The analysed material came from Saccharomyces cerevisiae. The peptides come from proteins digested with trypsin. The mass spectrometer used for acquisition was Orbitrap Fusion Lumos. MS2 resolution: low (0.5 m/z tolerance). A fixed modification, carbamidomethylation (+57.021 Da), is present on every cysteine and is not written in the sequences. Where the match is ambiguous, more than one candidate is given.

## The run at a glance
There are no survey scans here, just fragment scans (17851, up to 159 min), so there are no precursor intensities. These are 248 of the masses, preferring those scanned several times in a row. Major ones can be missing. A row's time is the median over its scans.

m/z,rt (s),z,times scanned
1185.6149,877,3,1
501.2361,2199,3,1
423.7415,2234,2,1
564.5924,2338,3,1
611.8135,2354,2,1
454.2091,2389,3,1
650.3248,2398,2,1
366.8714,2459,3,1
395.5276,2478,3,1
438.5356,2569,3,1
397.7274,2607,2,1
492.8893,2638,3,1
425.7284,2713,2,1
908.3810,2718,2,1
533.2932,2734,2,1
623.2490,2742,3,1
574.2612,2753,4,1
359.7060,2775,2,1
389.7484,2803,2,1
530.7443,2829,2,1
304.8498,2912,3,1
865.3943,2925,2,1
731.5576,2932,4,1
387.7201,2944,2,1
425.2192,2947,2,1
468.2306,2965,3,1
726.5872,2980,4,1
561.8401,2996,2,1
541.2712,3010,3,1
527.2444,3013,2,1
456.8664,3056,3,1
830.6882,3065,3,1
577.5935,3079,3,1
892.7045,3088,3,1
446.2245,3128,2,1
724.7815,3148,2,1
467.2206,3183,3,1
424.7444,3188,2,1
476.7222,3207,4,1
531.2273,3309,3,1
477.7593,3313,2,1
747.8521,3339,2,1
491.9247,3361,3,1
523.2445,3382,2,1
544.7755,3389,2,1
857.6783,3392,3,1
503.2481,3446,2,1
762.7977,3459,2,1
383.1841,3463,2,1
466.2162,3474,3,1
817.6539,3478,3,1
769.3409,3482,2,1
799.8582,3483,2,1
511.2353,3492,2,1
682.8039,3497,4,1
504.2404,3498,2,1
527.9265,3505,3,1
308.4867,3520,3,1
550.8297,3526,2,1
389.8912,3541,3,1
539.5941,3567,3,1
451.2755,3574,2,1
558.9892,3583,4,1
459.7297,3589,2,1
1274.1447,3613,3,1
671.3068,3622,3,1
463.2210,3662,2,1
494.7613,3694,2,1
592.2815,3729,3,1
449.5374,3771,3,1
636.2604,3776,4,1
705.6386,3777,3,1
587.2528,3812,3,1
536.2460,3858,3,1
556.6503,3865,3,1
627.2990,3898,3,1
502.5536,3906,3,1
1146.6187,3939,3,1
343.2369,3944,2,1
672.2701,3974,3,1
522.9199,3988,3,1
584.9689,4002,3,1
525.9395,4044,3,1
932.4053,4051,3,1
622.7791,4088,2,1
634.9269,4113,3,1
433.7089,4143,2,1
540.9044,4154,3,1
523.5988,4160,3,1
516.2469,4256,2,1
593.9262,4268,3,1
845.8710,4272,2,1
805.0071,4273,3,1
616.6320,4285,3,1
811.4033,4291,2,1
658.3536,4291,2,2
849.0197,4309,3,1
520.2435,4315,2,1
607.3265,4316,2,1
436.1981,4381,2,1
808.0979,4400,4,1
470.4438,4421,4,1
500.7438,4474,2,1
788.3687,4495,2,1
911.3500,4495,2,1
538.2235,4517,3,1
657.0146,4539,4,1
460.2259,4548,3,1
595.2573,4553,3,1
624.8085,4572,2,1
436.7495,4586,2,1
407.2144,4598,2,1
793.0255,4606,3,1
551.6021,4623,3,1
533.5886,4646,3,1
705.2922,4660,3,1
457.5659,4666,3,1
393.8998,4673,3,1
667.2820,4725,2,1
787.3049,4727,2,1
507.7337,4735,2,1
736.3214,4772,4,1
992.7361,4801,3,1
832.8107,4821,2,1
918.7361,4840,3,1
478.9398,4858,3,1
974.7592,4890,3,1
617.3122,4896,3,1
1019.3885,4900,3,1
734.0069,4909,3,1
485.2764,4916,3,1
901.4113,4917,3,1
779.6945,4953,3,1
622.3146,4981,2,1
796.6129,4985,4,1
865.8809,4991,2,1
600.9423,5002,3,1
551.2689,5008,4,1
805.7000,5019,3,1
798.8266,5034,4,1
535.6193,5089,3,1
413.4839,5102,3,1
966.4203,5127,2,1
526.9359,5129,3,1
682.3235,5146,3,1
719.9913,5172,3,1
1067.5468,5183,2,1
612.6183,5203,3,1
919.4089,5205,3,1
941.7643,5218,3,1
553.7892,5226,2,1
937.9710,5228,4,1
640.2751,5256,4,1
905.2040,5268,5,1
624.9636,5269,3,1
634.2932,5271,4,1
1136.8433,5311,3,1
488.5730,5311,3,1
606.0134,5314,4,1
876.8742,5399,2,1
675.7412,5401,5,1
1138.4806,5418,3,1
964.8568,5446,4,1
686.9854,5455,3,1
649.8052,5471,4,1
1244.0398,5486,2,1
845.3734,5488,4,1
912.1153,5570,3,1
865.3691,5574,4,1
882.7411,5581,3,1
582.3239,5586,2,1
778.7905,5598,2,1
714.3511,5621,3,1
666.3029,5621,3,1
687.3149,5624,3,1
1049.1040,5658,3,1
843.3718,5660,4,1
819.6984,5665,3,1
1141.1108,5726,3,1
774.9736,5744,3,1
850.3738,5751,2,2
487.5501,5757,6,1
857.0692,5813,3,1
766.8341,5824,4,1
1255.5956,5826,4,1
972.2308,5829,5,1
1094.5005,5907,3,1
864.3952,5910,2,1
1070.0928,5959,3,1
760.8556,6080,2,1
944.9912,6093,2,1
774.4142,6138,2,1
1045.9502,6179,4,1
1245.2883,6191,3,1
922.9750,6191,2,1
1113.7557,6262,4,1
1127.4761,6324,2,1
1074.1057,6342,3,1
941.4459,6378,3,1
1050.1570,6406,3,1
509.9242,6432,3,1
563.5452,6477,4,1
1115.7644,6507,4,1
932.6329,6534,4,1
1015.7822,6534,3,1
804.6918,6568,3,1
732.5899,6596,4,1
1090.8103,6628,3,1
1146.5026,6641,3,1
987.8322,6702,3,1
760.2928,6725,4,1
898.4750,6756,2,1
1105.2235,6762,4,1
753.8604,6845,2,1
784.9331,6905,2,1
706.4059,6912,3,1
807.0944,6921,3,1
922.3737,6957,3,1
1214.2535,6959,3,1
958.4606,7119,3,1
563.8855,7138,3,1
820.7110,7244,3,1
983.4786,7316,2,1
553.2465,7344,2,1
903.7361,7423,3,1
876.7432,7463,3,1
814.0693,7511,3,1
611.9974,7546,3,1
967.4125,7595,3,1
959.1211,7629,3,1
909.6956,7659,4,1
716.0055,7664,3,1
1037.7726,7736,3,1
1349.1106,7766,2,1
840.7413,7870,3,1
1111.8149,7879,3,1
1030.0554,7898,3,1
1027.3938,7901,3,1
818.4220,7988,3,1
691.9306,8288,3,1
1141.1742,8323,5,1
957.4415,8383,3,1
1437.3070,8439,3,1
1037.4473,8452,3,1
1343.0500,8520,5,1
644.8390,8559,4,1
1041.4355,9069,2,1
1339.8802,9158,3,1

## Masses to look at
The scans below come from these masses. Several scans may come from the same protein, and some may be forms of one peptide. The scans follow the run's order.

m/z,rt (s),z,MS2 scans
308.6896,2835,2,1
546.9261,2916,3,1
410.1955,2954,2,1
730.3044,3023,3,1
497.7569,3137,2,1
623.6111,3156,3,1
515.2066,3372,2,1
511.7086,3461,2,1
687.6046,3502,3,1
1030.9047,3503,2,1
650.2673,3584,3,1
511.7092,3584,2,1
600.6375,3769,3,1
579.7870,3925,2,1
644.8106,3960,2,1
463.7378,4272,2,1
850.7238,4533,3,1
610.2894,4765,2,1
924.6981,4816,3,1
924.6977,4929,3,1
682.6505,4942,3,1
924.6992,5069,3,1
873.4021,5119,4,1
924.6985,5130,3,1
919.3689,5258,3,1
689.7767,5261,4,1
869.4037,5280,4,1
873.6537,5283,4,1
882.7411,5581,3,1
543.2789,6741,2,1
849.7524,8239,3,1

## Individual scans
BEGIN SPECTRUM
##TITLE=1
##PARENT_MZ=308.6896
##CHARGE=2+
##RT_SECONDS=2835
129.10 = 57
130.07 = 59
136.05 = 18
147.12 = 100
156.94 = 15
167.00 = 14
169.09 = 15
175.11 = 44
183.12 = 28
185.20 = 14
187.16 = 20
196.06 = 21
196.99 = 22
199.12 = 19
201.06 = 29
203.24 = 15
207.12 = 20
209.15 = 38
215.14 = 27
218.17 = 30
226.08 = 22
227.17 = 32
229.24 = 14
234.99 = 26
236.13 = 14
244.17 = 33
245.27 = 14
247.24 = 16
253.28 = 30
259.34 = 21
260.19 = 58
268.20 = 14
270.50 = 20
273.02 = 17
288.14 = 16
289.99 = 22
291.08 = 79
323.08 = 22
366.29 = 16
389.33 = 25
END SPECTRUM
Best candidate: SVGIIGA - 90%
Source protein: Hexokinase-2 (HXK2, P04807)
Assignments:
| m/z | ion |
|---|---|
| 147.12 | y2 |
| 260.19 | y3 |
| 187.16 | b2 |
| 244.17 | b3 |
| 129.10 | y2-H2O |
| 169.09 | b2-H2O |
| 226.08 | b3-H2O |

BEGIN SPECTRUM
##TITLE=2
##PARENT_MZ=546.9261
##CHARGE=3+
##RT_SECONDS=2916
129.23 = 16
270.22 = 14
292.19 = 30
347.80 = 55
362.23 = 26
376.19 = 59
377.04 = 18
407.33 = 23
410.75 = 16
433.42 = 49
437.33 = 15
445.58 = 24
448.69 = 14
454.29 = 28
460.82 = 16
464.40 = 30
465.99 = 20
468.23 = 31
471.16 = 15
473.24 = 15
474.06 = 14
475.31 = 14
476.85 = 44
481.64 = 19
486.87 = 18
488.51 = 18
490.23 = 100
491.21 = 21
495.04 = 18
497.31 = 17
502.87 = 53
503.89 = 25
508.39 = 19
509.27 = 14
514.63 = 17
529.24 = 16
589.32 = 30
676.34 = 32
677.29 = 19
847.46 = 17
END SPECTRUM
Best candidate: LRHGFT[+79.9663]GNSVNNSR - 95%
Source protein: Actin-regulating kinase PRK1 (PRK1, P40494)
Assignments:
| m/z | ion |
|---|---|
| 376.19 | y3 |
| 490.23 | y4 |
| 589.32 | y5 |
| 676.34 | y6 |
| 847.46 | y8 |
| 270.22 | b2 |
| 407.33 | b3 |
| 464.40 | b4 |
| 347.80 | b6-H3PO4^2 |
| 433.42 | b8-H3PO4^2 |
| 476.85 | b9-H3PO4^2 |
| 473.24 | y4-NH3 or b8-H2O^2 |
| 377.04 | y3 13C |
| 491.21 | y4 13C |

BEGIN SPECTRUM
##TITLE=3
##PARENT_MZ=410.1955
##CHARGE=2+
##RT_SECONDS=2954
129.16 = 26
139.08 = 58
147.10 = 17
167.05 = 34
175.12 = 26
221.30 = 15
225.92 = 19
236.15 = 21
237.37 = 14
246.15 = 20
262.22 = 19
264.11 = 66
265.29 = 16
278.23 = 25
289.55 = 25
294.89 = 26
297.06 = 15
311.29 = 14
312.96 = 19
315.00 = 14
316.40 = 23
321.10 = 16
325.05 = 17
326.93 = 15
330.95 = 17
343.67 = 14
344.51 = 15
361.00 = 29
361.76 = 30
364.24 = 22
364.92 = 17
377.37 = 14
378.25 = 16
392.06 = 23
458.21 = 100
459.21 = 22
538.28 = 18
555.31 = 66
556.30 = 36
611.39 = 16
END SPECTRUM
Best candidate: S[+79.9663]PPPVSR - 99%
Source protein: Protein PAL1 (PAL1, Q05518)
Assignments:
| m/z | ion |
|---|---|
| 175.12 | y1 |
| 262.22 | y2 |
| 458.21 | y4 |
| 555.31 | y5 |
| 278.23 | y5^2 |
| 326.93 | y6^2 |
| 167.05 | b2-H3PO4 |
| 264.11 | b3-H3PO4 |

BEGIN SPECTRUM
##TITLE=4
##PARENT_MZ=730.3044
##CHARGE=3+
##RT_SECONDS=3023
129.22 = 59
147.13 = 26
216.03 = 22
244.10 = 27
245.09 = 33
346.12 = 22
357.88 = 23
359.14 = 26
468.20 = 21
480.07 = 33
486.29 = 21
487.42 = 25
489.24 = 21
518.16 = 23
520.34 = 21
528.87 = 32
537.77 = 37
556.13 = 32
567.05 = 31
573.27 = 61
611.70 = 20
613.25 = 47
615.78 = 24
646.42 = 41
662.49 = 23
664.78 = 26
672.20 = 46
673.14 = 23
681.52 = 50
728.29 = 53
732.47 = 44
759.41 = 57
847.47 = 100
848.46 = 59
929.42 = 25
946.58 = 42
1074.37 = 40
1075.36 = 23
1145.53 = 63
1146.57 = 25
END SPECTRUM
Best candidate: KSEGDEES[+79.9663]DDAVDENDVKK - 90%; or KS[+79.9663]EGDEESDDAVDENDVKK - 10%
Source protein: Protein STU1 (STU1, P38198)
Assignments, taking the likeliest candidate:
| m/z | ion |
|---|---|
| 147.13 | y1 |
| 732.47 | y6 |
| 847.47 | y7 |
| 946.58 | y8 |
| 567.05 | y10^2 |
| 646.42 | b6 |
| 672.20 | b12^2 |
| 129.22 | y1-H2O |
| 520.34 | b9-H2O^2 |
| 537.77 | b10-H3PO4^2 |
| 1145.53 | b11-H3PO4 |
| 573.27 | b11-H3PO4^2 |
| 613.25 | b11-H2O^2 |
| 489.24 | y4 or a5 |
| 848.46 | y7 13C |
| 1146.57 | b11-H3PO4 13C |

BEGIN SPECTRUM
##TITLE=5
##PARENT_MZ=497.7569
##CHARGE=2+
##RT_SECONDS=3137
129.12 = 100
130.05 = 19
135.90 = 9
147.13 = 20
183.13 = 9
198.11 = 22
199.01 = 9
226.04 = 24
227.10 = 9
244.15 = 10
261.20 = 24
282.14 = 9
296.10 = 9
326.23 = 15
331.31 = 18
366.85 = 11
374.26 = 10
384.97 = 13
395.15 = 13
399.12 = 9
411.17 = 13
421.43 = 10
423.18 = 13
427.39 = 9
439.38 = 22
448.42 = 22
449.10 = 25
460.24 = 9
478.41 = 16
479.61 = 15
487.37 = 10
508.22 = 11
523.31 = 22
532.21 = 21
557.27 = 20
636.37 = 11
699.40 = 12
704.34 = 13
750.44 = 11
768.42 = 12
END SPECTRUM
Best candidate: KS[+79.9663]PDLINK - 99%
Source protein: tRNA pseudouridine(32) synthase, mitochondrial (PUS9, Q12069)
Assignments:
| m/z | ion |
|---|---|
| 147.13 | y1 |
| 261.20 | y2 |
| 374.26 | y3 |
| 487.37 | y4 |
| 699.40 | y6 |
| 296.10 | b2 |
| 508.22 | b4 |
| 129.12 | y1-H2O |
| 768.42 | y7-H3PO4 |
| 198.11 | b2-H3PO4 |
| 523.31 | b5-H3PO4 |
| 636.37 | b6-H3PO4 |
| 750.44 | b7-H3PO4 |
| 244.15 | y2-NH3 or y4^2 |

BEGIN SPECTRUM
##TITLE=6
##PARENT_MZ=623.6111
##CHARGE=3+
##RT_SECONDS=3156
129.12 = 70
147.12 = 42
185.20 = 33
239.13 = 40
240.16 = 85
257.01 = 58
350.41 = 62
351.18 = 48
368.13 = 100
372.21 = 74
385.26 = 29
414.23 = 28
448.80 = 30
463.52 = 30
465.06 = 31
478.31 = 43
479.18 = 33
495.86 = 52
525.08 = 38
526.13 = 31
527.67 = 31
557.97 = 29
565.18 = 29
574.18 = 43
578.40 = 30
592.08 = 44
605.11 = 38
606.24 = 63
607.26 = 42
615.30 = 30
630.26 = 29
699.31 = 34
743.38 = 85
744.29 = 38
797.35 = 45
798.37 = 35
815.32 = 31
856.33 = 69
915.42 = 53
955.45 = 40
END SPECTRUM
Best candidate: RT[+79.9663]SSTDSVVIHDDNDK - 80%; or RTSS[+79.9663]TDSVVIHDDNDK - 5%; or RTS[+79.9663]STDSVVIHDDNDK - 5%
Source protein: Protein STU1 (STU1, P38198)
Assignments, taking the likeliest candidate:
| m/z | ion |
|---|---|
| 147.12 | y1 |
| 606.24 | y5 |
| 743.38 | y6 |
| 856.33 | y7 |
| 955.45 | y8 |
| 478.31 | y8^2 |
| 527.67 | y9^2 |
| 815.32 | b7 |
| 240.16 | b2-H3PO4 |
| 414.23 | b4-H3PO4 |
| 630.26 | b6-H3PO4 |
| 915.42 | b9-H3PO4 |
| 129.12 | a1 or y1-H2O |
| 744.29 | y6 13C |

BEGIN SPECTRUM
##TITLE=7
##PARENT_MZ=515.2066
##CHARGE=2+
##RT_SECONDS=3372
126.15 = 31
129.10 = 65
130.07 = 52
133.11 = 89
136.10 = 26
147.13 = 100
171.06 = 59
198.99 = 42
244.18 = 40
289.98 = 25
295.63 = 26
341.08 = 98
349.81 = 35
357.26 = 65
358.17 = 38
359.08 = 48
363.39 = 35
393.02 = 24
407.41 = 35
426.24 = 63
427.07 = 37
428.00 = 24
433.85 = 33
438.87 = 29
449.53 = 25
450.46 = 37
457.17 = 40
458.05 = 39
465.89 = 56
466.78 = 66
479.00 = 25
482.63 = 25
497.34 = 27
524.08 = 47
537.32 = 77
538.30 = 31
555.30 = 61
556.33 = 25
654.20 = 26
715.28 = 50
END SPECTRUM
Best candidate: ESCES[+79.9663]PLK - 99%
Source protein: DNA damage checkpoint protein 1 (DDC1, Q08949)
Assignments:
| m/z | ion |
|---|---|
| 147.13 | y1 |
| 357.26 | y3 |
| 524.08 | y4 |
| 407.41 | y6^2 |
| 129.10 | y1-H2O |
| 426.24 | y4-H3PO4 |
| 555.30 | y5-H3PO4 |
| 715.28 | y6-H3PO4 |
| 198.99 | b2-H2O |
| 359.08 | b3-H2O |
| 465.89 | precursor-H3PO4^2 |
| 556.33 | y5-H3PO4 13C |

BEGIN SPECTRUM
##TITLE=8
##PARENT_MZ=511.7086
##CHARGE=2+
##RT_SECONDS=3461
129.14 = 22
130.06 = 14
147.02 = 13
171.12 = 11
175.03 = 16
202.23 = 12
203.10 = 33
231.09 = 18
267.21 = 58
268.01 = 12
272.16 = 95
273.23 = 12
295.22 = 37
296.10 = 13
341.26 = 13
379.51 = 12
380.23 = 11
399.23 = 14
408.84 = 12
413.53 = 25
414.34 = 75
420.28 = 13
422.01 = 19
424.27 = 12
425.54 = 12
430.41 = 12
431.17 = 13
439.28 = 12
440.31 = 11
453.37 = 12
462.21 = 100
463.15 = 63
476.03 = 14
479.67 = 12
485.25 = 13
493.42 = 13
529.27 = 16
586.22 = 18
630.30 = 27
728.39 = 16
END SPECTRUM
Best candidate: M[+15.9949]FTSTS[+79.9663]PR - 98%
Source protein: Dicarboxylic amino acid permease (DIP5, P53388)
Assignments:
| m/z | ion |
|---|---|
| 175.03 | y1 |
| 272.16 | y2 |
| 439.28 | y3 |
| 728.39 | y6 |
| 295.22 | b2 |
| 341.26 | y3-H3PO4 |
| 529.27 | y5-H3PO4 |
| 630.30 | y6-H3PO4 |
| 267.21 | a2 |

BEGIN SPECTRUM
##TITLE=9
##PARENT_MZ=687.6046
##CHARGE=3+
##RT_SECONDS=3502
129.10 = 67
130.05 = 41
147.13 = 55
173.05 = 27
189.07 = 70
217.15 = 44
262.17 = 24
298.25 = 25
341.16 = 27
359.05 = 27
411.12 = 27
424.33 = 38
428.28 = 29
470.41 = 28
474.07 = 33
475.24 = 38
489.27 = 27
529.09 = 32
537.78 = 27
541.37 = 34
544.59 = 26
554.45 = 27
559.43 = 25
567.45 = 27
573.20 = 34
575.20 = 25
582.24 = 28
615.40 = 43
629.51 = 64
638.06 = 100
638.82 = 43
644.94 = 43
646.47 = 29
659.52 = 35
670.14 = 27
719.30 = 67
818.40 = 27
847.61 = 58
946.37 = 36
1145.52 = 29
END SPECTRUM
Compared with scan 4, the neutral mass is about 128.10 Da lighter. Shared peaks include that scan's b6 and y1. Moved by the same mass: that scan's y7 to 719.30 (y6 here), y8 to 818.40 (y7 here).
Best candidate: KSEGDEES[+79.9663]DDAVDENDVK - 90%
Assignments:
| m/z | ion |
|---|---|
| 147.13 | y1 |
| 475.24 | y4 |
| 719.30 | y6 |
| 818.40 | y7 |
| 173.05 | b3^2 |
| 646.47 | b6 |
| 529.09 | b9^2 |
| 129.10 | y1-H2O |
| 659.52 | y12-H3PO4^2 |
| 537.78 | b10-H3PO4^2 |
| 1145.52 | b11-H3PO4 |
| 573.20 | b11-H3PO4^2 |
| 489.27 | a5 |

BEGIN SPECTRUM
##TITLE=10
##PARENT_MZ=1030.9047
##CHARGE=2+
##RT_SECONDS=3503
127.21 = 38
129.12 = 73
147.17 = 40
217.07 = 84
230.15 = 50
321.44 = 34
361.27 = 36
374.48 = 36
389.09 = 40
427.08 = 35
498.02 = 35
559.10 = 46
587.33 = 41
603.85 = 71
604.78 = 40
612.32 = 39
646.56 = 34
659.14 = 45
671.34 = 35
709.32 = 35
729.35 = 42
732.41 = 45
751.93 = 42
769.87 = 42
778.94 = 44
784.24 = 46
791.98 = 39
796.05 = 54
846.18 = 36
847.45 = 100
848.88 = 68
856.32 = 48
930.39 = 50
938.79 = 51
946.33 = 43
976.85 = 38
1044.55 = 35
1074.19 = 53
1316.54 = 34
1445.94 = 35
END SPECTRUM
Against scan 4, the neutral mass is about 128.10 Da lighter. The peaks in common include that scan's y1, y6 and y7.
Best candidate: SEGDEES[+79.9663]DDAVDENDVKK - 95%
Source protein: Protein STU1 (STU1, P38198)
Assignments:
| m/z | ion |
|---|---|
| 147.17 | y1 |
| 374.48 | y3 |
| 732.41 | y6 |
| 847.45 | y7 |
| 217.07 | b2 |
| 389.09 | b4 |
| 129.12 | y1-H2O |
| 1316.54 | y12-H3PO4 |
| 946.33 | b9-H3PO4 |

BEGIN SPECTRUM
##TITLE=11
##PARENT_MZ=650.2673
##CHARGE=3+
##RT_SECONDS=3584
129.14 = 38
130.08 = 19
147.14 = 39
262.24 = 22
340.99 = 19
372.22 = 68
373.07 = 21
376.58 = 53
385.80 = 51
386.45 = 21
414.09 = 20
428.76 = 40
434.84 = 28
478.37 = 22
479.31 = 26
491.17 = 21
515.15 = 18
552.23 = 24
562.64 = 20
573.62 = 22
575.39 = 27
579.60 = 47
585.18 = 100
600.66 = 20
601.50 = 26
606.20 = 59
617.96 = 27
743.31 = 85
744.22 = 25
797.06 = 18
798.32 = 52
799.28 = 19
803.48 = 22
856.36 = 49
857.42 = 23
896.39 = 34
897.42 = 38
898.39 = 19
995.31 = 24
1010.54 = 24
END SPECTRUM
Best candidate: RT[+79.9663]SSTDS[+79.9663]VVIHDDNDK - 60%; or RT[+79.9663]SST[+79.9663]DSVVIHDDNDK - 10%; or RTSS[+79.9663]TDS[+79.9663]VVIHDDNDK - 5%; or RTSST[+79.9663]DS[+79.9663]VVIHDDNDK - 5%
Source protein: Protein STU1 (STU1, P38198)
Assignments, taking the likeliest candidate:
| m/z | ion |
|---|---|
| 147.14 | y1 |
| 262.24 | y2 |
| 491.17 | y4 |
| 606.20 | y5 |
| 743.31 | y6 |
| 372.22 | y6^2 |
| 856.36 | y7 |
| 428.76 | y7^2 |
| 478.37 | y8^2 |
| 896.39 | b8-H3PO4 |
| 129.14 | a1 or y1-H2O |
| 617.96 | precursor-H3PO4^3 |
| 744.22 | y6 13C |
| 857.42 | y7 13C |

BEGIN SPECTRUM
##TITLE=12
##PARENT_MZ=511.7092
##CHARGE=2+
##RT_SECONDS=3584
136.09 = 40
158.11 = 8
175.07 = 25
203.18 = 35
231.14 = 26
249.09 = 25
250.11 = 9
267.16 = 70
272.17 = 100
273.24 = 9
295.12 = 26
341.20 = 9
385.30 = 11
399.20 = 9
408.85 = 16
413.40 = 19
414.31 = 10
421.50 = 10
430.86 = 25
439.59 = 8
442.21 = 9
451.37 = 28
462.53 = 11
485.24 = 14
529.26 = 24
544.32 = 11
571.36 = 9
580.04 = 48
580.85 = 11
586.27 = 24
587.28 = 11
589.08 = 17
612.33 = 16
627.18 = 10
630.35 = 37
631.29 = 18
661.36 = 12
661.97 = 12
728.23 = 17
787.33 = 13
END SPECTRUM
The same precursor as scan 8, but 2 min later. Shared peaks include scan 8's b2, y1, y2 and y6.
Best candidate: M[+15.9949]FTSTS[+79.9663]PR - 95%
Source protein: Dicarboxylic amino acid permease (DIP5, P53388)
Assignments:
| m/z | ion |
|---|---|
| 175.07 | y1 |
| 272.17 | y2 |
| 627.18 | y5 |
| 728.23 | y6 |
| 295.12 | b2 |
| 158.11 | y1-NH3 |
| 341.20 | y3-H3PO4 |
| 442.21 | y4-H3PO4 |
| 529.26 | y5-H3PO4 |
| 630.35 | y6-H3PO4 |
| 267.16 | a2 |
| 631.29 | y6-H3PO4 13C |

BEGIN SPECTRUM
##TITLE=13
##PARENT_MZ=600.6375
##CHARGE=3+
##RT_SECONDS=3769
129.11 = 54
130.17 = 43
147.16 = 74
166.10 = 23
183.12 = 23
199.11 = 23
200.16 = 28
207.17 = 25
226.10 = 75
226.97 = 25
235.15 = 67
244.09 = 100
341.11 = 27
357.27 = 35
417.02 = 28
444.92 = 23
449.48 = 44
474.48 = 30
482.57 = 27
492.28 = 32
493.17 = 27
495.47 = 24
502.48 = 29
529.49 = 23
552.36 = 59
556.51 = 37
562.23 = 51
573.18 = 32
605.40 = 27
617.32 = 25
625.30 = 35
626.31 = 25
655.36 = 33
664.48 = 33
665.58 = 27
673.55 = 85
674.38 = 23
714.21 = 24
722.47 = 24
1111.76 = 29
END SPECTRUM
Best candidate: ENLPHSVAGTRNS[+79.9663]PLK - 85%; or ENLPHSVAGT[+79.9663]RNSPLK - 5%
Source protein: DNA damage checkpoint protein 1 (DDC1, Q08949)
Assignments, taking the likeliest candidate:
| m/z | ion |
|---|---|
| 147.16 | y1 |
| 562.23 | y10^2 |
| 605.40 | y11^2 |
| 244.09 | b2 |
| 129.11 | y1-H2O |
| 1111.76 | y11-H3PO4 |
| 556.51 | y11-H3PO4^2 |
| 226.10 | b2-H2O |
| 357.27 | y3 or b3 |
| 673.55 | b13-H3PO4^2 or y13-H3PO4^2 |
| 722.47 | b13^2 or y13^2 |

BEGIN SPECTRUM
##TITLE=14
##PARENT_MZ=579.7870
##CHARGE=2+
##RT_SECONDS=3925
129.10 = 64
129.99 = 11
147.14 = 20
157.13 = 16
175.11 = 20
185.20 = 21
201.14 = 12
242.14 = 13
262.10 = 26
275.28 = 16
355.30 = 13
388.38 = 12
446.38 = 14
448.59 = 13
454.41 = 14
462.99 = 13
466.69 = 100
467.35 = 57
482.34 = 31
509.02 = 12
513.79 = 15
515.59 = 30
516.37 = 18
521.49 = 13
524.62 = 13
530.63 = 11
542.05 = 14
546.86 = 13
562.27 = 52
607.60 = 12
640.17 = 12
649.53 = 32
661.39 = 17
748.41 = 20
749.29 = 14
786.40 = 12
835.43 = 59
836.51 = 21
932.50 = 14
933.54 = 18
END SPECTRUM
Best candidate: not identified

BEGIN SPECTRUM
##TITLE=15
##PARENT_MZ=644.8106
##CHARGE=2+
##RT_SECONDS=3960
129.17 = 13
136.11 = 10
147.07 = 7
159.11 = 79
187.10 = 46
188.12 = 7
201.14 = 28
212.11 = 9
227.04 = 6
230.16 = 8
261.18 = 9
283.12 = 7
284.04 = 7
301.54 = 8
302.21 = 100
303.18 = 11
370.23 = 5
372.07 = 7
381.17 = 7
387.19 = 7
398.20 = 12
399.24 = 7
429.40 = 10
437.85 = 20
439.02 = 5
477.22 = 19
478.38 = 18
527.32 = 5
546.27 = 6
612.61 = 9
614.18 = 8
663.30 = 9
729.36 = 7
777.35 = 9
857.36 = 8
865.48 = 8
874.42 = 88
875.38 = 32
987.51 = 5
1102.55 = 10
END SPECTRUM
Best candidate: SVDIPNADSENK - 99%
Source protein: Protein SCP160 (SCP160, P06105)
Assignments:
| m/z | ion |
|---|---|
| 147.07 | y1 |
| 261.18 | y2 |
| 477.22 | y4 |
| 663.30 | y6 |
| 777.35 | y7 |
| 874.42 | y8 |
| 437.85 | y8^2 |
| 987.51 | y9 |
| 1102.55 | y10 |
| 187.10 | b2 |
| 302.21 | b3 |
| 129.17 | y1-H2O |
| 857.36 | y8-NH3 |
| 284.04 | b3-H2O |
| 398.20 | b4-NH3 |
| 159.11 | a2 |
| 387.19 | a4 |
| 875.38 | y8 13C |

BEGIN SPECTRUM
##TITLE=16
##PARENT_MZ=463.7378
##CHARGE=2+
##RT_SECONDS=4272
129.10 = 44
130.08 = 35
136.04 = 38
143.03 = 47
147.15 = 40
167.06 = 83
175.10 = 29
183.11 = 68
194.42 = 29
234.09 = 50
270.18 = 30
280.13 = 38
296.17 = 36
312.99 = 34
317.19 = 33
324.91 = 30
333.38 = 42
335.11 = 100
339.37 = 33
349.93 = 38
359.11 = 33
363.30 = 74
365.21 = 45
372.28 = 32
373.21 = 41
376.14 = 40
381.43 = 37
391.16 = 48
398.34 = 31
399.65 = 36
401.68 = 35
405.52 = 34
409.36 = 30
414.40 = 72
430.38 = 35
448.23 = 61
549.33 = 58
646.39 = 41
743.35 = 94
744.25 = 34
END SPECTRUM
Best candidate: LS[+79.9663]PTITSK - 99%
Source protein: Actin-regulating kinase PRK1 (PRK1, P40494)
Assignments:
| m/z | ion |
|---|---|
| 147.15 | y1 |
| 234.09 | y2 |
| 335.11 | y3 |
| 448.23 | y4 |
| 549.33 | y5 |
| 646.39 | y6 |
| 129.10 | y1-H2O |
| 183.11 | b2-H3PO4 |
| 280.13 | b3-H3PO4 |

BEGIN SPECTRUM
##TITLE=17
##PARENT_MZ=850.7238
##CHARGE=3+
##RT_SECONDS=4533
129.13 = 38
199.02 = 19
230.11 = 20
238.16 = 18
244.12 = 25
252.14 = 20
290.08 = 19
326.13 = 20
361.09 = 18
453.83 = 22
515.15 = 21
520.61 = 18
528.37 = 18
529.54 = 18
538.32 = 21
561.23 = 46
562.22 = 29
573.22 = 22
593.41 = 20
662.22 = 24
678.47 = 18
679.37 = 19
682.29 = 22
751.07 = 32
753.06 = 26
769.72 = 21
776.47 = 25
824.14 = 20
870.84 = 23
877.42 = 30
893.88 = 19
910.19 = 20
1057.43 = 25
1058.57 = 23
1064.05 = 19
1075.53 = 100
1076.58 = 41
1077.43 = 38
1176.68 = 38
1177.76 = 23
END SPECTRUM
Best candidate: SSDAKT[+79.9663]PGSSTFQTPTTNTPTTSR - 30%; or SSDAKTPGS[+79.9663]STFQTPTTNTPTTSR - 20%; or SSDAKTPGSS[+79.9663]TFQTPTTNTPTTSR - 20%; or SSDAKTPGSST[+79.9663]FQTPTTNTPTTSR - 15%
Source protein: DNA polymerase alpha subunit B (POL12, P38121)
Assignments, taking the likeliest candidate:
| m/z | ion |
|---|---|
| 561.23 | y5 |
| 662.22 | y6 |
| 776.47 | y7 |
| 877.42 | y8 |
| 1075.53 | y10 |
| 538.32 | y10^2 |
| 1176.68 | y11 |
| 290.08 | b3 |
| 361.09 | b4 |
| 824.14 | b8 |
| 244.12 | y2-H2O |
| 1057.43 | y10-H2O |
| 1076.58 | y10 13C |
| 1177.76 | y11 13C |

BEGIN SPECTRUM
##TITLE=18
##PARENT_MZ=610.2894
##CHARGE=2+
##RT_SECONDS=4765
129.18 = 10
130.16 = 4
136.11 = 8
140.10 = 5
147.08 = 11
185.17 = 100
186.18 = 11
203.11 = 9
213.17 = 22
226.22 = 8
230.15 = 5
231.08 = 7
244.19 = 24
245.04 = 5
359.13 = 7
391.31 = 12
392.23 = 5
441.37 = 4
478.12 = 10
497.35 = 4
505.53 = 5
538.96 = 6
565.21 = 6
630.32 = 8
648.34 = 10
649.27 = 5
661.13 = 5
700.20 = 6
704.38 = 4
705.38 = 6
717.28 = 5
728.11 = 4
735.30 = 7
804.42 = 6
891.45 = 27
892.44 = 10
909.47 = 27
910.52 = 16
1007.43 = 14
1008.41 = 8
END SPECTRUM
Best candidate: LVSSST[+79.9663]SSFPK - 40%; or LVSSS[+79.9663]TSSFPK - 30%; or LVSS[+79.9663]STSSFPK - 10%; or LVSSSTS[+79.9663]SFPK - 10%
Source protein: Actin-regulating kinase PRK1 (PRK1, P40494)
Assignments, taking the likeliest candidate:
| m/z | ion |
|---|---|
| 147.08 | y1 |
| 244.19 | y2 |
| 391.31 | y3 |
| 478.12 | y4 |
| 565.21 | y5 |
| 1007.43 | y9 |
| 213.17 | b2 |
| 129.18 | y1-H2O |
| 226.22 | y2-H2O |
| 648.34 | y6-H3PO4 |
| 735.30 | y7-H3PO4 |
| 909.47 | y9-H3PO4 |
| 185.17 | a2 |
| 649.27 | y6-H3PO4 13C |
| 910.52 | y9-H3PO4 13C |

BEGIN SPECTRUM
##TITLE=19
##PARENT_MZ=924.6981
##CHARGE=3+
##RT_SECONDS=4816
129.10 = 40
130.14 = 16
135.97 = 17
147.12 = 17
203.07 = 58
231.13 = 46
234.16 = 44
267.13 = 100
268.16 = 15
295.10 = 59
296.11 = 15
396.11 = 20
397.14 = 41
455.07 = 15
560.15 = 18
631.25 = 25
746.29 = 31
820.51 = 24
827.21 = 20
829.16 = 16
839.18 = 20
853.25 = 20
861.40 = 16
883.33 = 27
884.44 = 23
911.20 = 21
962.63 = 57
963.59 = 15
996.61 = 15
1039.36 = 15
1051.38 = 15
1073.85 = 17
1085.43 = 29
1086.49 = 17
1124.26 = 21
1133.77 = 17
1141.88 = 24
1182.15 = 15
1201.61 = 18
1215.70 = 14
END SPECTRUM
Best candidate: M[+15.9949]FTSTS[+79.9663]PRNSSS[+79.9663]LDSDHDAYYSK - 10%; or M[+15.9949]FTSTS[+79.9663]PRNSS[+79.9663]SLDSDHDAYYSK - 10%; or M[+15.9949]FTSTS[+79.9663]PRNS[+79.9663]SSLDSDHDAYYSK - 10%; or M[+15.9949]FTS[+79.9663]TS[+79.9663]PRNSSSLDSDHDAYYSK - 5%
Source protein: Dicarboxylic amino acid permease (DIP5, P53388), if the peptide is right
Assignments, taking the likeliest candidate:
| m/z | ion |
|---|---|
| 147.12 | y1 |
| 234.16 | y2 |
| 397.14 | y3 |
| 560.15 | y4 |
| 631.25 | y5 |
| 746.29 | y6 |
| 883.33 | y7 |
| 1085.43 | y9 |
| 295.10 | b2 |
| 396.11 | b3 |
| 129.10 | y1-H2O |
| 267.13 | a2 |
| 962.63 | y17-H3PO4^2 or y16^2 |
| 135.97 | imm(Y) |
| 1086.49 | y9 13C |

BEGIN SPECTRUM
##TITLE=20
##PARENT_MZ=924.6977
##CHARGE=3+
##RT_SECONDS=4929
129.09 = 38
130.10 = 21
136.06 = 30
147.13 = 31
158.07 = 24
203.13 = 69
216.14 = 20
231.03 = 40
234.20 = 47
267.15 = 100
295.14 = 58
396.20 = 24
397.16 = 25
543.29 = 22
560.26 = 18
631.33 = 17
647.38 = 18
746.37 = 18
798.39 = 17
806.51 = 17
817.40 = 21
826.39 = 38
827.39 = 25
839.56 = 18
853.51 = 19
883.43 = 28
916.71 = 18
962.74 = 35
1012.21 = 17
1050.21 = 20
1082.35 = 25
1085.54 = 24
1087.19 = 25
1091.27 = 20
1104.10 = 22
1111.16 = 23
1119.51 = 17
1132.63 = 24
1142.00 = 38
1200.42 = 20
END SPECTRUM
Best candidate: M[+15.9949]FTSTS[+79.9663]PRNSS[+79.9663]SLDSDHDAYYSK - 15%; or M[+15.9949]FTSTS[+79.9663]PRNS[+79.9663]SSLDSDHDAYYSK - 15%; or M[+15.9949]FTSTS[+79.9663]PRNSSS[+79.9663]LDSDHDAYYSK - 15%; or M[+15.9949]FTS[+79.9663]TS[+79.9663]PRNSSSLDSDHDAYYSK - 10%
Source protein: Dicarboxylic amino acid permease (DIP5, P53388), if the peptide is right
Assignments, taking the likeliest candidate:
| m/z | ion |
|---|---|
| 147.13 | y1 |
| 234.20 | y2 |
| 397.16 | y3 |
| 560.26 | y4 |
| 631.33 | y5 |
| 746.37 | y6 |
| 883.43 | y7 |
| 1085.54 | y9 |
| 1200.42 | y10 |
| 295.14 | b2 |
| 396.20 | b3 |
| 129.09 | y1-H2O |
| 216.14 | y2-H2O |
| 267.15 | a2 |
| 543.29 | y4-NH3 or y9^2 |
| 962.74 | y16^2 or y17-H3PO4^2 |
| 136.06 | imm(Y) |

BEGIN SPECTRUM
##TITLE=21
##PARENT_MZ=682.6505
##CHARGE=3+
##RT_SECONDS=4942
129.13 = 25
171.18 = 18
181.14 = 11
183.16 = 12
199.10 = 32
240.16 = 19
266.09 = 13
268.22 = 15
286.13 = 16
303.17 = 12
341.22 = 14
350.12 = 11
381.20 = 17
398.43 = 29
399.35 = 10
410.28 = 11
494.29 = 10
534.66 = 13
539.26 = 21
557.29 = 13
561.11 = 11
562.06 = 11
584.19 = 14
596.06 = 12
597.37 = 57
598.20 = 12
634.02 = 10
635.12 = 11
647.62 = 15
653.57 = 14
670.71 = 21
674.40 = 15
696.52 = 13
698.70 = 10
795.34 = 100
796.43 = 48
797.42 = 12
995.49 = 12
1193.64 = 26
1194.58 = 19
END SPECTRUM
Best candidate: ES[+79.9663]ISGTPTPTSIPHEEQR - 50%; or ESISGT[+79.9663]PTPTSIPHEEQR - 25%; or ESIS[+79.9663]GTPTPTSIPHEEQR - 20%
Source protein: Pyridoxamine 5'-phosphate oxidase homolog (YPR172W, Q06608)
Assignments, taking the likeliest candidate:
| m/z | ion |
|---|---|
| 303.17 | y2 |
| 795.34 | y6 |
| 398.43 | y6^2 |
| 995.49 | y8 |
| 1193.64 | y10 |
| 597.37 | y10^2 |
| 696.52 | y12^2 |
| 584.19 | y16^3 |
| 410.28 | b3 |
| 286.13 | y2-NH3 |
| 199.10 | b2-H3PO4 |
| 557.29 | b6-H3PO4 |
| 561.11 | y4 or b11-H2O^2 |
| 796.43 | y6 13C |
| 1194.58 | y10 13C |

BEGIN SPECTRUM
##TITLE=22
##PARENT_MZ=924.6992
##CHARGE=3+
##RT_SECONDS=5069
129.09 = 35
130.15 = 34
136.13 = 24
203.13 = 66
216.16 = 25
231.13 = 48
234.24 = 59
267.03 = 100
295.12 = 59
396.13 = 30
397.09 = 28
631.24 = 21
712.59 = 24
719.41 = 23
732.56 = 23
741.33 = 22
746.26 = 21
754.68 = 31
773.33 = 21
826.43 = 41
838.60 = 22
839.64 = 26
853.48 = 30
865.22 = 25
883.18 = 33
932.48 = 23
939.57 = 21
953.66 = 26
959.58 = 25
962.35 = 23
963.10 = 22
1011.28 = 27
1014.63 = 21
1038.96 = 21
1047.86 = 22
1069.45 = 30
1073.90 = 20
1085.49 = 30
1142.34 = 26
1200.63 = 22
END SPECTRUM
Best candidate: M[+15.9949]FTSTS[+79.9663]PRNSS[+79.9663]SLDSDHDAYYSK - 25%; or M[+15.9949]FTSTS[+79.9663]PRNS[+79.9663]SSLDSDHDAYYSK - 25%; or M[+15.9949]FTSTS[+79.9663]PRNSSS[+79.9663]LDSDHDAYYSK - 20%
Source protein: Dicarboxylic amino acid permease (DIP5, P53388), if the peptide is right
Assignments, taking the likeliest candidate:
| m/z | ion |
|---|---|
| 234.24 | y2 |
| 631.24 | y5 |
| 746.26 | y6 |
| 883.18 | y7 |
| 1085.49 | y9 |
| 1200.63 | y10 |
| 1011.28 | y17^2 |
| 295.12 | b2 |
| 396.13 | b3 |
| 129.09 | y1-H2O |
| 216.16 | y2-H2O |
| 267.03 | a2 |
| 136.13 | imm(Y) |

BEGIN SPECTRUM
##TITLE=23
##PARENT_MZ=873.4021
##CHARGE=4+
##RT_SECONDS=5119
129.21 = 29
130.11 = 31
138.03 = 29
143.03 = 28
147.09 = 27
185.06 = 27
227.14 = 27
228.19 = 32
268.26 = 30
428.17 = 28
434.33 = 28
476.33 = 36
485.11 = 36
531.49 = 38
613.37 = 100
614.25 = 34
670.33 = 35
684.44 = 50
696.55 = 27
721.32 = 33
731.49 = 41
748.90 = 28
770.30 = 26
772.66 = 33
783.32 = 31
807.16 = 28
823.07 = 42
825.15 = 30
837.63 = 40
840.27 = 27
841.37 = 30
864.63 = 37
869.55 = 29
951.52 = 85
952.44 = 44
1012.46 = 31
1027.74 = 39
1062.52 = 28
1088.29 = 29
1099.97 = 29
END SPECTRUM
Best candidate: AM[+15.9949]NTPEGKNES[+79.9663]FHDNLSESQVQPAVAPPNTGK - 40%; or AM[+15.9949]NTPEGKNESFHDNLS[+79.9663]ESQVQPAVAPPNTGK - 20%; or AM[+15.9949]NTPEGKNESFHDNLSES[+79.9663]QVQPAVAPPNTGK - 20%; or AM[+15.9949]NT[+79.9663]PEGKNESFHDNLSESQVQPAVAPPNTGK - 10%
Source protein: Low-affinity glucose transporter HXT1 (HXT1, P32465)
Assignments, taking the likeliest candidate:
| m/z | ion |
|---|---|
| 147.09 | y1 |
| 613.37 | y6 |
| 684.44 | y7 |
| 783.32 | y8 |
| 951.52 | y10 |
| 476.33 | y10^2 |
| 434.33 | b4 |
| 770.30 | b13^2 |
| 129.21 | y1-H2O |
| 721.32 | b13-H3PO4^2 |
| 696.55 | b19-H3PO4^3 |
| 614.25 | y6 13C |
| 952.44 | y10 13C |

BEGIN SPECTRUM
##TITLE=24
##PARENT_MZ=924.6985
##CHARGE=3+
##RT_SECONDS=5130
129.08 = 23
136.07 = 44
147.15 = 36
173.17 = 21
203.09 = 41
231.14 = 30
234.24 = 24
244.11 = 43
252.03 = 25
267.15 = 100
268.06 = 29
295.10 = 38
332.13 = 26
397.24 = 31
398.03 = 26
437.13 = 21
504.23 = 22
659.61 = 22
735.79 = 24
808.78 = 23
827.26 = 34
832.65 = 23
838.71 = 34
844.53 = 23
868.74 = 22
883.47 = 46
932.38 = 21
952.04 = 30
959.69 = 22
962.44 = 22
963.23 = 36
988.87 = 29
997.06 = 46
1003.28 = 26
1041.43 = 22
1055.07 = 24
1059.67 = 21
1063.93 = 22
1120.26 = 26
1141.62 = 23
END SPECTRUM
Best candidate: M[+15.9949]FTSTS[+79.9663]PRNSSSLDS[+79.9663]DHDAYYSK - 10%; or M[+15.9949]FTSTS[+79.9663]PRNSSS[+79.9663]LDSDHDAYYSK - 5%; or M[+15.9949]FTS[+79.9663]TSPRNSSSLDS[+79.9663]DHDAYYSK - 5%; or M[+15.9949]FTSTS[+79.9663]PRNSS[+79.9663]SLDSDHDAYYSK - 5%
Source protein: Dicarboxylic amino acid permease (DIP5, P53388), if the peptide is right
Assignments, taking the likeliest candidate:
| m/z | ion |
|---|---|
| 147.15 | y1 |
| 234.24 | y2 |
| 397.24 | y3 |
| 883.47 | y7 |
| 963.23 | y16^2 |
| 295.10 | b2 |
| 129.08 | y1-H2O |
| 962.44 | y17-H3PO4^2 |
| 838.71 | b15-H3PO4^2 |
| 267.15 | a2 |
| 136.07 | imm(Y) |

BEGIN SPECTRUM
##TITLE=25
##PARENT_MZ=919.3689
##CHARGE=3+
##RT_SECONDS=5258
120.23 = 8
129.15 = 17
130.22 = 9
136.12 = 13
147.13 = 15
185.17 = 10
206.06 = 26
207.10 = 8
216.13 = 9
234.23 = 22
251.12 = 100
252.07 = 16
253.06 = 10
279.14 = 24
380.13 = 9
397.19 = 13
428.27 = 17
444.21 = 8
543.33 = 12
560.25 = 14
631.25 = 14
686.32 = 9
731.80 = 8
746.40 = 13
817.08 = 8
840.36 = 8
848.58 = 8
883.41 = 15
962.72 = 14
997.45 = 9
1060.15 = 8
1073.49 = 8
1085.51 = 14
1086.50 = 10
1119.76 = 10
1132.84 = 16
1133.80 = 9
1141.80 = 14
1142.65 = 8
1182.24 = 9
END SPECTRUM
Best candidate: MFTSTS[+79.9663]PRNSS[+79.9663]SLDSDHDAYYSK - 15%; or MFTSTS[+79.9663]PRNSSS[+79.9663]LDSDHDAYYSK - 15%; or MFTSTS[+79.9663]PRNS[+79.9663]SSLDSDHDAYYSK - 10%; or MFTS[+79.9663]TS[+79.9663]PRNSSSLDSDHDAYYSK - 10%
Source protein: Dicarboxylic amino acid permease (DIP5, P53388), if the peptide is right
Assignments, taking the likeliest candidate:
| m/z | ion |
|---|---|
| 147.13 | y1 |
| 234.23 | y2 |
| 397.19 | y3 |
| 560.25 | y4 |
| 631.25 | y5 |
| 746.40 | y6 |
| 883.41 | y7 |
| 1085.51 | y9 |
| 279.14 | b2 |
| 380.13 | b3 |
| 129.15 | y1-H2O |
| 216.13 | y2-H2O |
| 251.12 | a2 |
| 543.33 | y9^2 or y4-NH3 |
| 962.72 | y17-H3PO4^2 or y16^2 |
| 120.23 | imm(F) |
| 136.12 | imm(Y) |
| 1086.50 | y9 13C |

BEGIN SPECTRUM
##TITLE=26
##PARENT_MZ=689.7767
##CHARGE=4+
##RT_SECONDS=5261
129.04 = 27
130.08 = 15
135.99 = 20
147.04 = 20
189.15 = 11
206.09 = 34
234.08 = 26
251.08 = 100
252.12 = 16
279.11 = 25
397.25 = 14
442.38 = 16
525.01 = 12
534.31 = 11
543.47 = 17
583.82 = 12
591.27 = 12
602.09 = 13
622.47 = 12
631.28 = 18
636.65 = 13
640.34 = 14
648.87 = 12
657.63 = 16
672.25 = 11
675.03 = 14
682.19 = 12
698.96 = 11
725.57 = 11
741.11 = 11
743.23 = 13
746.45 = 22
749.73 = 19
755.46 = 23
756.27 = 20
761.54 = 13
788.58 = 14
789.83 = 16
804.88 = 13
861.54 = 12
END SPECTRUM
Best candidate: MFTSTS[+79.9663]PRNSSSLDS[+79.9663]DHDAYYSK - 30%; or MFTS[+79.9663]TSPRNSSSLDS[+79.9663]DHDAYYSK - 5%; or MFTSTSPRNS[+79.9663]SSLDS[+79.9663]DHDAYYSK - 5%; or MFTSTSPRNSS[+79.9663]SLDS[+79.9663]DHDAYYSK - 5%
Source protein: Dicarboxylic amino acid permease (DIP5, P53388), if the peptide is right
Assignments, taking the likeliest candidate:
| m/z | ion |
|---|---|
| 147.04 | y1 |
| 234.08 | y2 |
| 397.25 | y3 |
| 631.28 | y5 |
| 746.45 | y6 |
| 442.38 | y7^2 |
| 741.11 | y12^2 |
| 279.11 | b2 |
| 682.19 | b12^2 |
| 129.04 | y1-H2O |
| 251.08 | a2 |
| 135.99 | imm(Y) |

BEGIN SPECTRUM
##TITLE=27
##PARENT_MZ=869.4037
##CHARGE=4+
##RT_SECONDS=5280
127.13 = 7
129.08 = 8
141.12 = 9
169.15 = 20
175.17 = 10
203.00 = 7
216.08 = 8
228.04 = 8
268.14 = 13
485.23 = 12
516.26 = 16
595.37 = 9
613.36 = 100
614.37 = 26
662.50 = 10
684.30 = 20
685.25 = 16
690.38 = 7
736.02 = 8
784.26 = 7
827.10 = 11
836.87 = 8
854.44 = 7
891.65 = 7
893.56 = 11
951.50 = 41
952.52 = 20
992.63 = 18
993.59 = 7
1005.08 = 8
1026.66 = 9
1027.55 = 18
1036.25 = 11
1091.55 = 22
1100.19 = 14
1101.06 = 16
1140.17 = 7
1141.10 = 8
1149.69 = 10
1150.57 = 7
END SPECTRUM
Best candidate: AMNTPEGKNESFHDNLS[+79.9663]ESQVQPAVAPPNTGK - 40%; or AMNTPEGKNESFHDNLSES[+79.9663]QVQPAVAPPNTGK - 25%; or AMNT[+79.9663]PEGKNESFHDNLSESQVQPAVAPPNTGK - 10%; or AMNTPEGKNES[+79.9663]FHDNLSESQVQPAVAPPNTGK - 10%
Source protein: Low-affinity glucose transporter HXT1 (HXT1, P32465)
Assignments, taking the likeliest candidate:
| m/z | ion |
|---|---|
| 516.26 | y5 |
| 613.36 | y6 |
| 684.30 | y7 |
| 854.44 | y9 |
| 951.50 | y10 |
| 203.00 | b2 |
| 893.56 | b16^2 |
| 129.08 | y1-H2O |
| 595.37 | y6-H2O |
| 992.63 | b18-H3PO4^2 |
| 1100.19 | b20-H3PO4^2 |
| 1140.17 | b20-H2O^2 |
| 175.17 | a2 |
| 1036.25 | b19-H3PO4^2 or y20-H3PO4^2 |
| 1091.55 | y30^3 or b30^3 |
| 1149.69 | b21-H3PO4^2 or y21-H2O^2 |
| 614.37 | y6 13C |
| 952.52 | y10 13C |

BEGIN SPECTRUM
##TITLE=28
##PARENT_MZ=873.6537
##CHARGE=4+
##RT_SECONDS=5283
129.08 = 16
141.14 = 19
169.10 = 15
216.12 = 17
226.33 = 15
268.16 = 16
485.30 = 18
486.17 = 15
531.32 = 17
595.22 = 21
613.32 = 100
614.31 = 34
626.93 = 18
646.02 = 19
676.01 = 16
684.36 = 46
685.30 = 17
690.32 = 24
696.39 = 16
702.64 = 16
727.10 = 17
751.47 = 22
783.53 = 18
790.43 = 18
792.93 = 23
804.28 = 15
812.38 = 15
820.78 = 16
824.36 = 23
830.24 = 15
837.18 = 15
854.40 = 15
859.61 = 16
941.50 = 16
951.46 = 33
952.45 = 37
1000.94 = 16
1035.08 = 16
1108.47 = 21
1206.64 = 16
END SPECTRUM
Best candidate: AM[+15.9949]NT[+79.9663]PEGKNESFHDNLSESQVQPAVAPPNTGK selected as M+1 - 45%; or AM[+15.9949]NTPEGKNES[+79.9663]FHDNLSESQVQPAVAPPNTGK selected as M+1 - 20%; or AM[+15.9949]NTPEGKNESFHDNLS[+79.9663]ESQVQPAVAPPNTGK selected as M+1 - 10%; or AM[+15.9949]NTPEGKNESFHDNLSES[+79.9663]QVQPAVAPPNTGK selected as M+1 - 10%
Source protein: Low-affinity glucose transporter HXT1 (HXT1, P32465)
Assignments, taking the likeliest candidate:
| m/z | ion |
|---|---|
| 613.32 | y6 |
| 684.36 | y7 |
| 783.53 | y8 |
| 854.40 | y9 |
| 951.46 | y10 |
| 1206.64 | b21^2 |
| 129.08 | y1-H2O |
| 941.50 | b16^2 or b9-H3PO4 |
| 614.31 | y6 13C |
| 685.30 | y7 13C |

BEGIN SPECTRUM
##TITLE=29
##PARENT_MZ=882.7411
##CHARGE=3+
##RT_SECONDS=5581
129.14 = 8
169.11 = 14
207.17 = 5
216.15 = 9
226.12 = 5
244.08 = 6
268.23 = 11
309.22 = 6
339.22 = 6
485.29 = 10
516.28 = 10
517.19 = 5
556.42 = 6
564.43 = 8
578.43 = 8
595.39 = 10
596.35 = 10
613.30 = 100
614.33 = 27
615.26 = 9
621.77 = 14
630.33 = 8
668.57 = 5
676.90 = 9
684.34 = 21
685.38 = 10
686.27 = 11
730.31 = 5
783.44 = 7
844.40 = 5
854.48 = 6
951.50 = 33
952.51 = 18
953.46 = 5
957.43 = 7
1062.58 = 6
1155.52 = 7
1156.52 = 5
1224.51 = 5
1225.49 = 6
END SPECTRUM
Best candidate: NESFHDNLS[+79.9663]ESQVQPAVAPPNTGK - 60%; or NESFHDNLSES[+79.9663]QVQPAVAPPNTGK - 40%
Source protein: Low-affinity glucose transporter HXT1 (HXT1, P32465)
Assignments, taking the likeliest candidate:
| m/z | ion |
|---|---|
| 516.28 | y5 |
| 613.30 | y6 |
| 684.34 | y7 |
| 783.44 | y8 |
| 854.48 | y9 |
| 951.50 | y10 |
| 244.08 | b2 |
| 730.31 | b6 |
| 844.40 | b7 |
| 957.43 | b8 |
| 129.14 | y1-H2O |
| 595.39 | y6-H2O |
| 596.35 | y6-NH3 |
| 1062.58 | y11-NH3 |
| 226.12 | b2-H2O |
| 1155.52 | b10-H3PO4 |
| 578.43 | b10-H3PO4^2 |
| 621.77 | b11-H3PO4^2 |
| 686.27 | b12-H3PO4^2 |
| 216.15 | a2 |
| 1225.49 | a10 |
| 614.33 | y6 13C |
| 685.38 | y7 13C |
| 952.51 | y10 13C |
| 1156.52 | b10-H3PO4 13C |

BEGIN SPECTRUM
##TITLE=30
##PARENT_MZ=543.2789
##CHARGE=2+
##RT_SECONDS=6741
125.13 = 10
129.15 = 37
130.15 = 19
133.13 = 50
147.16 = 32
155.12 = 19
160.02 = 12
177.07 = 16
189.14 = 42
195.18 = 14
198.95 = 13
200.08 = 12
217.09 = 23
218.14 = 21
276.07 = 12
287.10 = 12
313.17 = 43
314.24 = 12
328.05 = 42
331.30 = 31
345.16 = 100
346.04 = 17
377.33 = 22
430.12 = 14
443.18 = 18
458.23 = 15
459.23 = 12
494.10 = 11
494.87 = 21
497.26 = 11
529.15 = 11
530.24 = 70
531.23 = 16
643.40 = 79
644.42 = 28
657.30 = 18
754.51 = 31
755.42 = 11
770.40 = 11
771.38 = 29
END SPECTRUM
Best candidate: S[+79.9663]FQIAQLAK - 99%
Source protein: Cytochrome c oxidase assembly protein COX20, mitochondrial (COX20, Q04935)
Assignments:
| m/z | ion |
|---|---|
| 147.16 | y1 |
| 331.30 | y3 |
| 530.24 | y5 |
| 643.40 | y6 |
| 771.38 | y7 |
| 443.18 | b3 |
| 129.15 | y1-H2O |
| 313.17 | y3-H2O |
| 217.09 | b2-H3PO4 |
| 345.16 | b3-H3PO4 |
| 458.23 | b4-H3PO4 |
| 529.15 | b5-H3PO4 |
| 657.30 | b6-H3PO4 |
| 770.40 | b7-H3PO4 |
| 287.10 | a2 |
| 531.23 | y5 13C |
| 644.42 | y6 13C |

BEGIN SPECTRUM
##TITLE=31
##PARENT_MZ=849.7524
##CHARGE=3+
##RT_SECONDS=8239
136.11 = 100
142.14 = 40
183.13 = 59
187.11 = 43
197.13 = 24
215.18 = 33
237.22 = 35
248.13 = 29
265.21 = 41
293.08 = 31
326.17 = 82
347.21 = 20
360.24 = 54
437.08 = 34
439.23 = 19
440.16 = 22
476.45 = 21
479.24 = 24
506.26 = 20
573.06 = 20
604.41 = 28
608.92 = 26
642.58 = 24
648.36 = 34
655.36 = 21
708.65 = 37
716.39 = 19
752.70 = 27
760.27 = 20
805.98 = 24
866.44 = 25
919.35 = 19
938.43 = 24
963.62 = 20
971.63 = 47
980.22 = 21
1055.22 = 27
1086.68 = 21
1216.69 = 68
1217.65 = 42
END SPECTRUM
Best candidate: LTYEPIDLSSILS[+79.9663]DGEEKEVTK selected as M+1 - 85%; or LTYEPIDLSS[+79.9663]ILSDGEEKEVTK selected as M+1 - 10%
Source protein: Protein SCP160 (SCP160, P06105)
Assignments, taking the likeliest candidate:
| m/z | ion |
|---|---|
| 248.13 | y2 |
| 347.21 | y3 |
| 476.45 | y4 |
| 919.35 | y8 |
| 439.23 | y11^3 |
| 215.18 | b2 |
| 716.39 | y6-NH3 |
| 608.92 | y11-H3PO4^2 |
| 752.70 | y14-H3PO4^2 |
| 866.44 | y16-H3PO4^2 |
| 197.13 | b2-H2O |
| 360.24 | b3-H2O |
| 187.11 | a2 |
| 479.24 | a4 |
| 604.41 | y5 or b5 |
| 648.36 | y17^3 or y18-H3PO4^3 |
| 136.11 | imm(Y) |

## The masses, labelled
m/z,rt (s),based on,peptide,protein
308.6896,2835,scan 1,SVGIIGA,HXK2
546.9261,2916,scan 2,LRHGFT[+79.9663]GNSVNNSR,PRK1
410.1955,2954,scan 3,S[+79.9663]PPPVSR,PAL1
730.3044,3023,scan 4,KSEGDEES[+79.9663]DDAVDENDVKK (site uncertain),STU1
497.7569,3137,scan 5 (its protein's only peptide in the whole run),KS[+79.9663]PDLINK,PUS9 (rests on one peptide)
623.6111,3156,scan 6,RT[+79.9663]SSTDSVVIHDDNDK (site uncertain),STU1
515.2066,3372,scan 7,ESCES[+79.9663]PLK,DDC1
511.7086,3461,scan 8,M[+15.9949]FTSTS[+79.9663]PR,DIP5
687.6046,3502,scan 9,KSEGDEES[+79.9663]DDAVDENDVK,-
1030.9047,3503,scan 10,SEGDEES[+79.9663]DDAVDENDVKK,STU1
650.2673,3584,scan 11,RT[+79.9663]SSTDS[+79.9663]VVIHDDNDK (site uncertain),STU1
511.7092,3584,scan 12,M[+15.9949]FTSTS[+79.9663]PR,DIP5
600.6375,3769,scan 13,ENLPHSVAGTRNS[+79.9663]PLK (site uncertain),DDC1
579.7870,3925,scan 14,no label,-
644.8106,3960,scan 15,SVDIPNADSENK,SCP160
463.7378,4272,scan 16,LS[+79.9663]PTITSK,PRK1
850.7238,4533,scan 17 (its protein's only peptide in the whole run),SSDAKT[+79.9663]PGSSTFQTPTTNTPTTSR (site uncertain),POL12 (rests on one peptide)
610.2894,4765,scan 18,LVSSST[+79.9663]SSFPK (site uncertain),PRK1
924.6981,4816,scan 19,M[+15.9949]FTSTS[+79.9663]PRNSSS[+79.9663]LDSDHDAYYSK (only a guess),"DIP5, if the peptide is right"
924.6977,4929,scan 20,M[+15.9949]FTSTS[+79.9663]PRNSS[+79.9663]SLDSDHDAYYSK (only a guess),"DIP5, if the peptide is right"
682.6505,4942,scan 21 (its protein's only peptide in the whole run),ES[+79.9663]ISGTPTPTSIPHEEQR (site uncertain),YPR172W (rests on one peptide)
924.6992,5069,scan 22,M[+15.9949]FTSTS[+79.9663]PRNSS[+79.9663]SLDSDHDAYYSK (only a guess),"DIP5, if the peptide is right"
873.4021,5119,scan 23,AM[+15.9949]NTPEGKNES[+79.9663]FHDNLSESQVQPAVAPPNTGK (site uncertain),HXT1
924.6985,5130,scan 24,M[+15.9949]FTSTS[+79.9663]PRNSSSLDS[+79.9663]DHDAYYSK (only a guess),"DIP5, if the peptide is right"
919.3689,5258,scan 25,MFTSTS[+79.9663]PRNSS[+79.9663]SLDSDHDAYYSK (only a guess),"DIP5, if the peptide is right"
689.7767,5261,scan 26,MFTSTS[+79.9663]PRNSSSLDS[+79.9663]DHDAYYSK (only a guess),"DIP5, if the peptide is right"
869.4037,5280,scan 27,AMNTPEGKNESFHDNLS[+79.9663]ESQVQPAVAPPNTGK (site uncertain),HXT1
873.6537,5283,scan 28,AM[+15.9949]NT[+79.9663]PEGKNESFHDNLSESQVQPAVAPPNTGK selected as M+1 (site uncertain),HXT1
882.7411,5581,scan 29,NESFHDNLS[+79.9663]ESQVQPAVAPPNTGK (site uncertain),HXT1
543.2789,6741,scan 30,S[+79.9663]FQIAQLAK,COX20
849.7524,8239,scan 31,LTYEPIDLSSILS[+79.9663]DGEEKEVTK selected as M+1 (site uncertain),SCP160

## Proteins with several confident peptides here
- Scans 2, 16 and 18: 3 peptides of Actin-regulating kinase PRK1 (PRK1, P40494). These scans cover residues 483-490, 548-561 and 581-591 of its 810 residues.
- Scans 4, 6, 10 and 11: 3 peptides of Protein STU1 (STU1, P38198). These scans cover residues 1011-1029 and 1057-1072 of its 1513 residues.
- Scans 7 and 13: 2 peptides of DNA damage checkpoint protein 1 (DDC1, Q08949). These scans cover residues 409-416 and 424-439 of its 612 residues.
- Scans 15 and 31: 2 peptides of Protein SCP160 (SCP160, P06105). These scans cover residues 900-911 and 1100-1121 of its 1222 residues.
- Scans 23, 27, 28 and 29: 2 peptides of Low-affinity glucose transporter HXT1 (HXT1, P32465). These scans cover residues 28-59 of its 570 residues.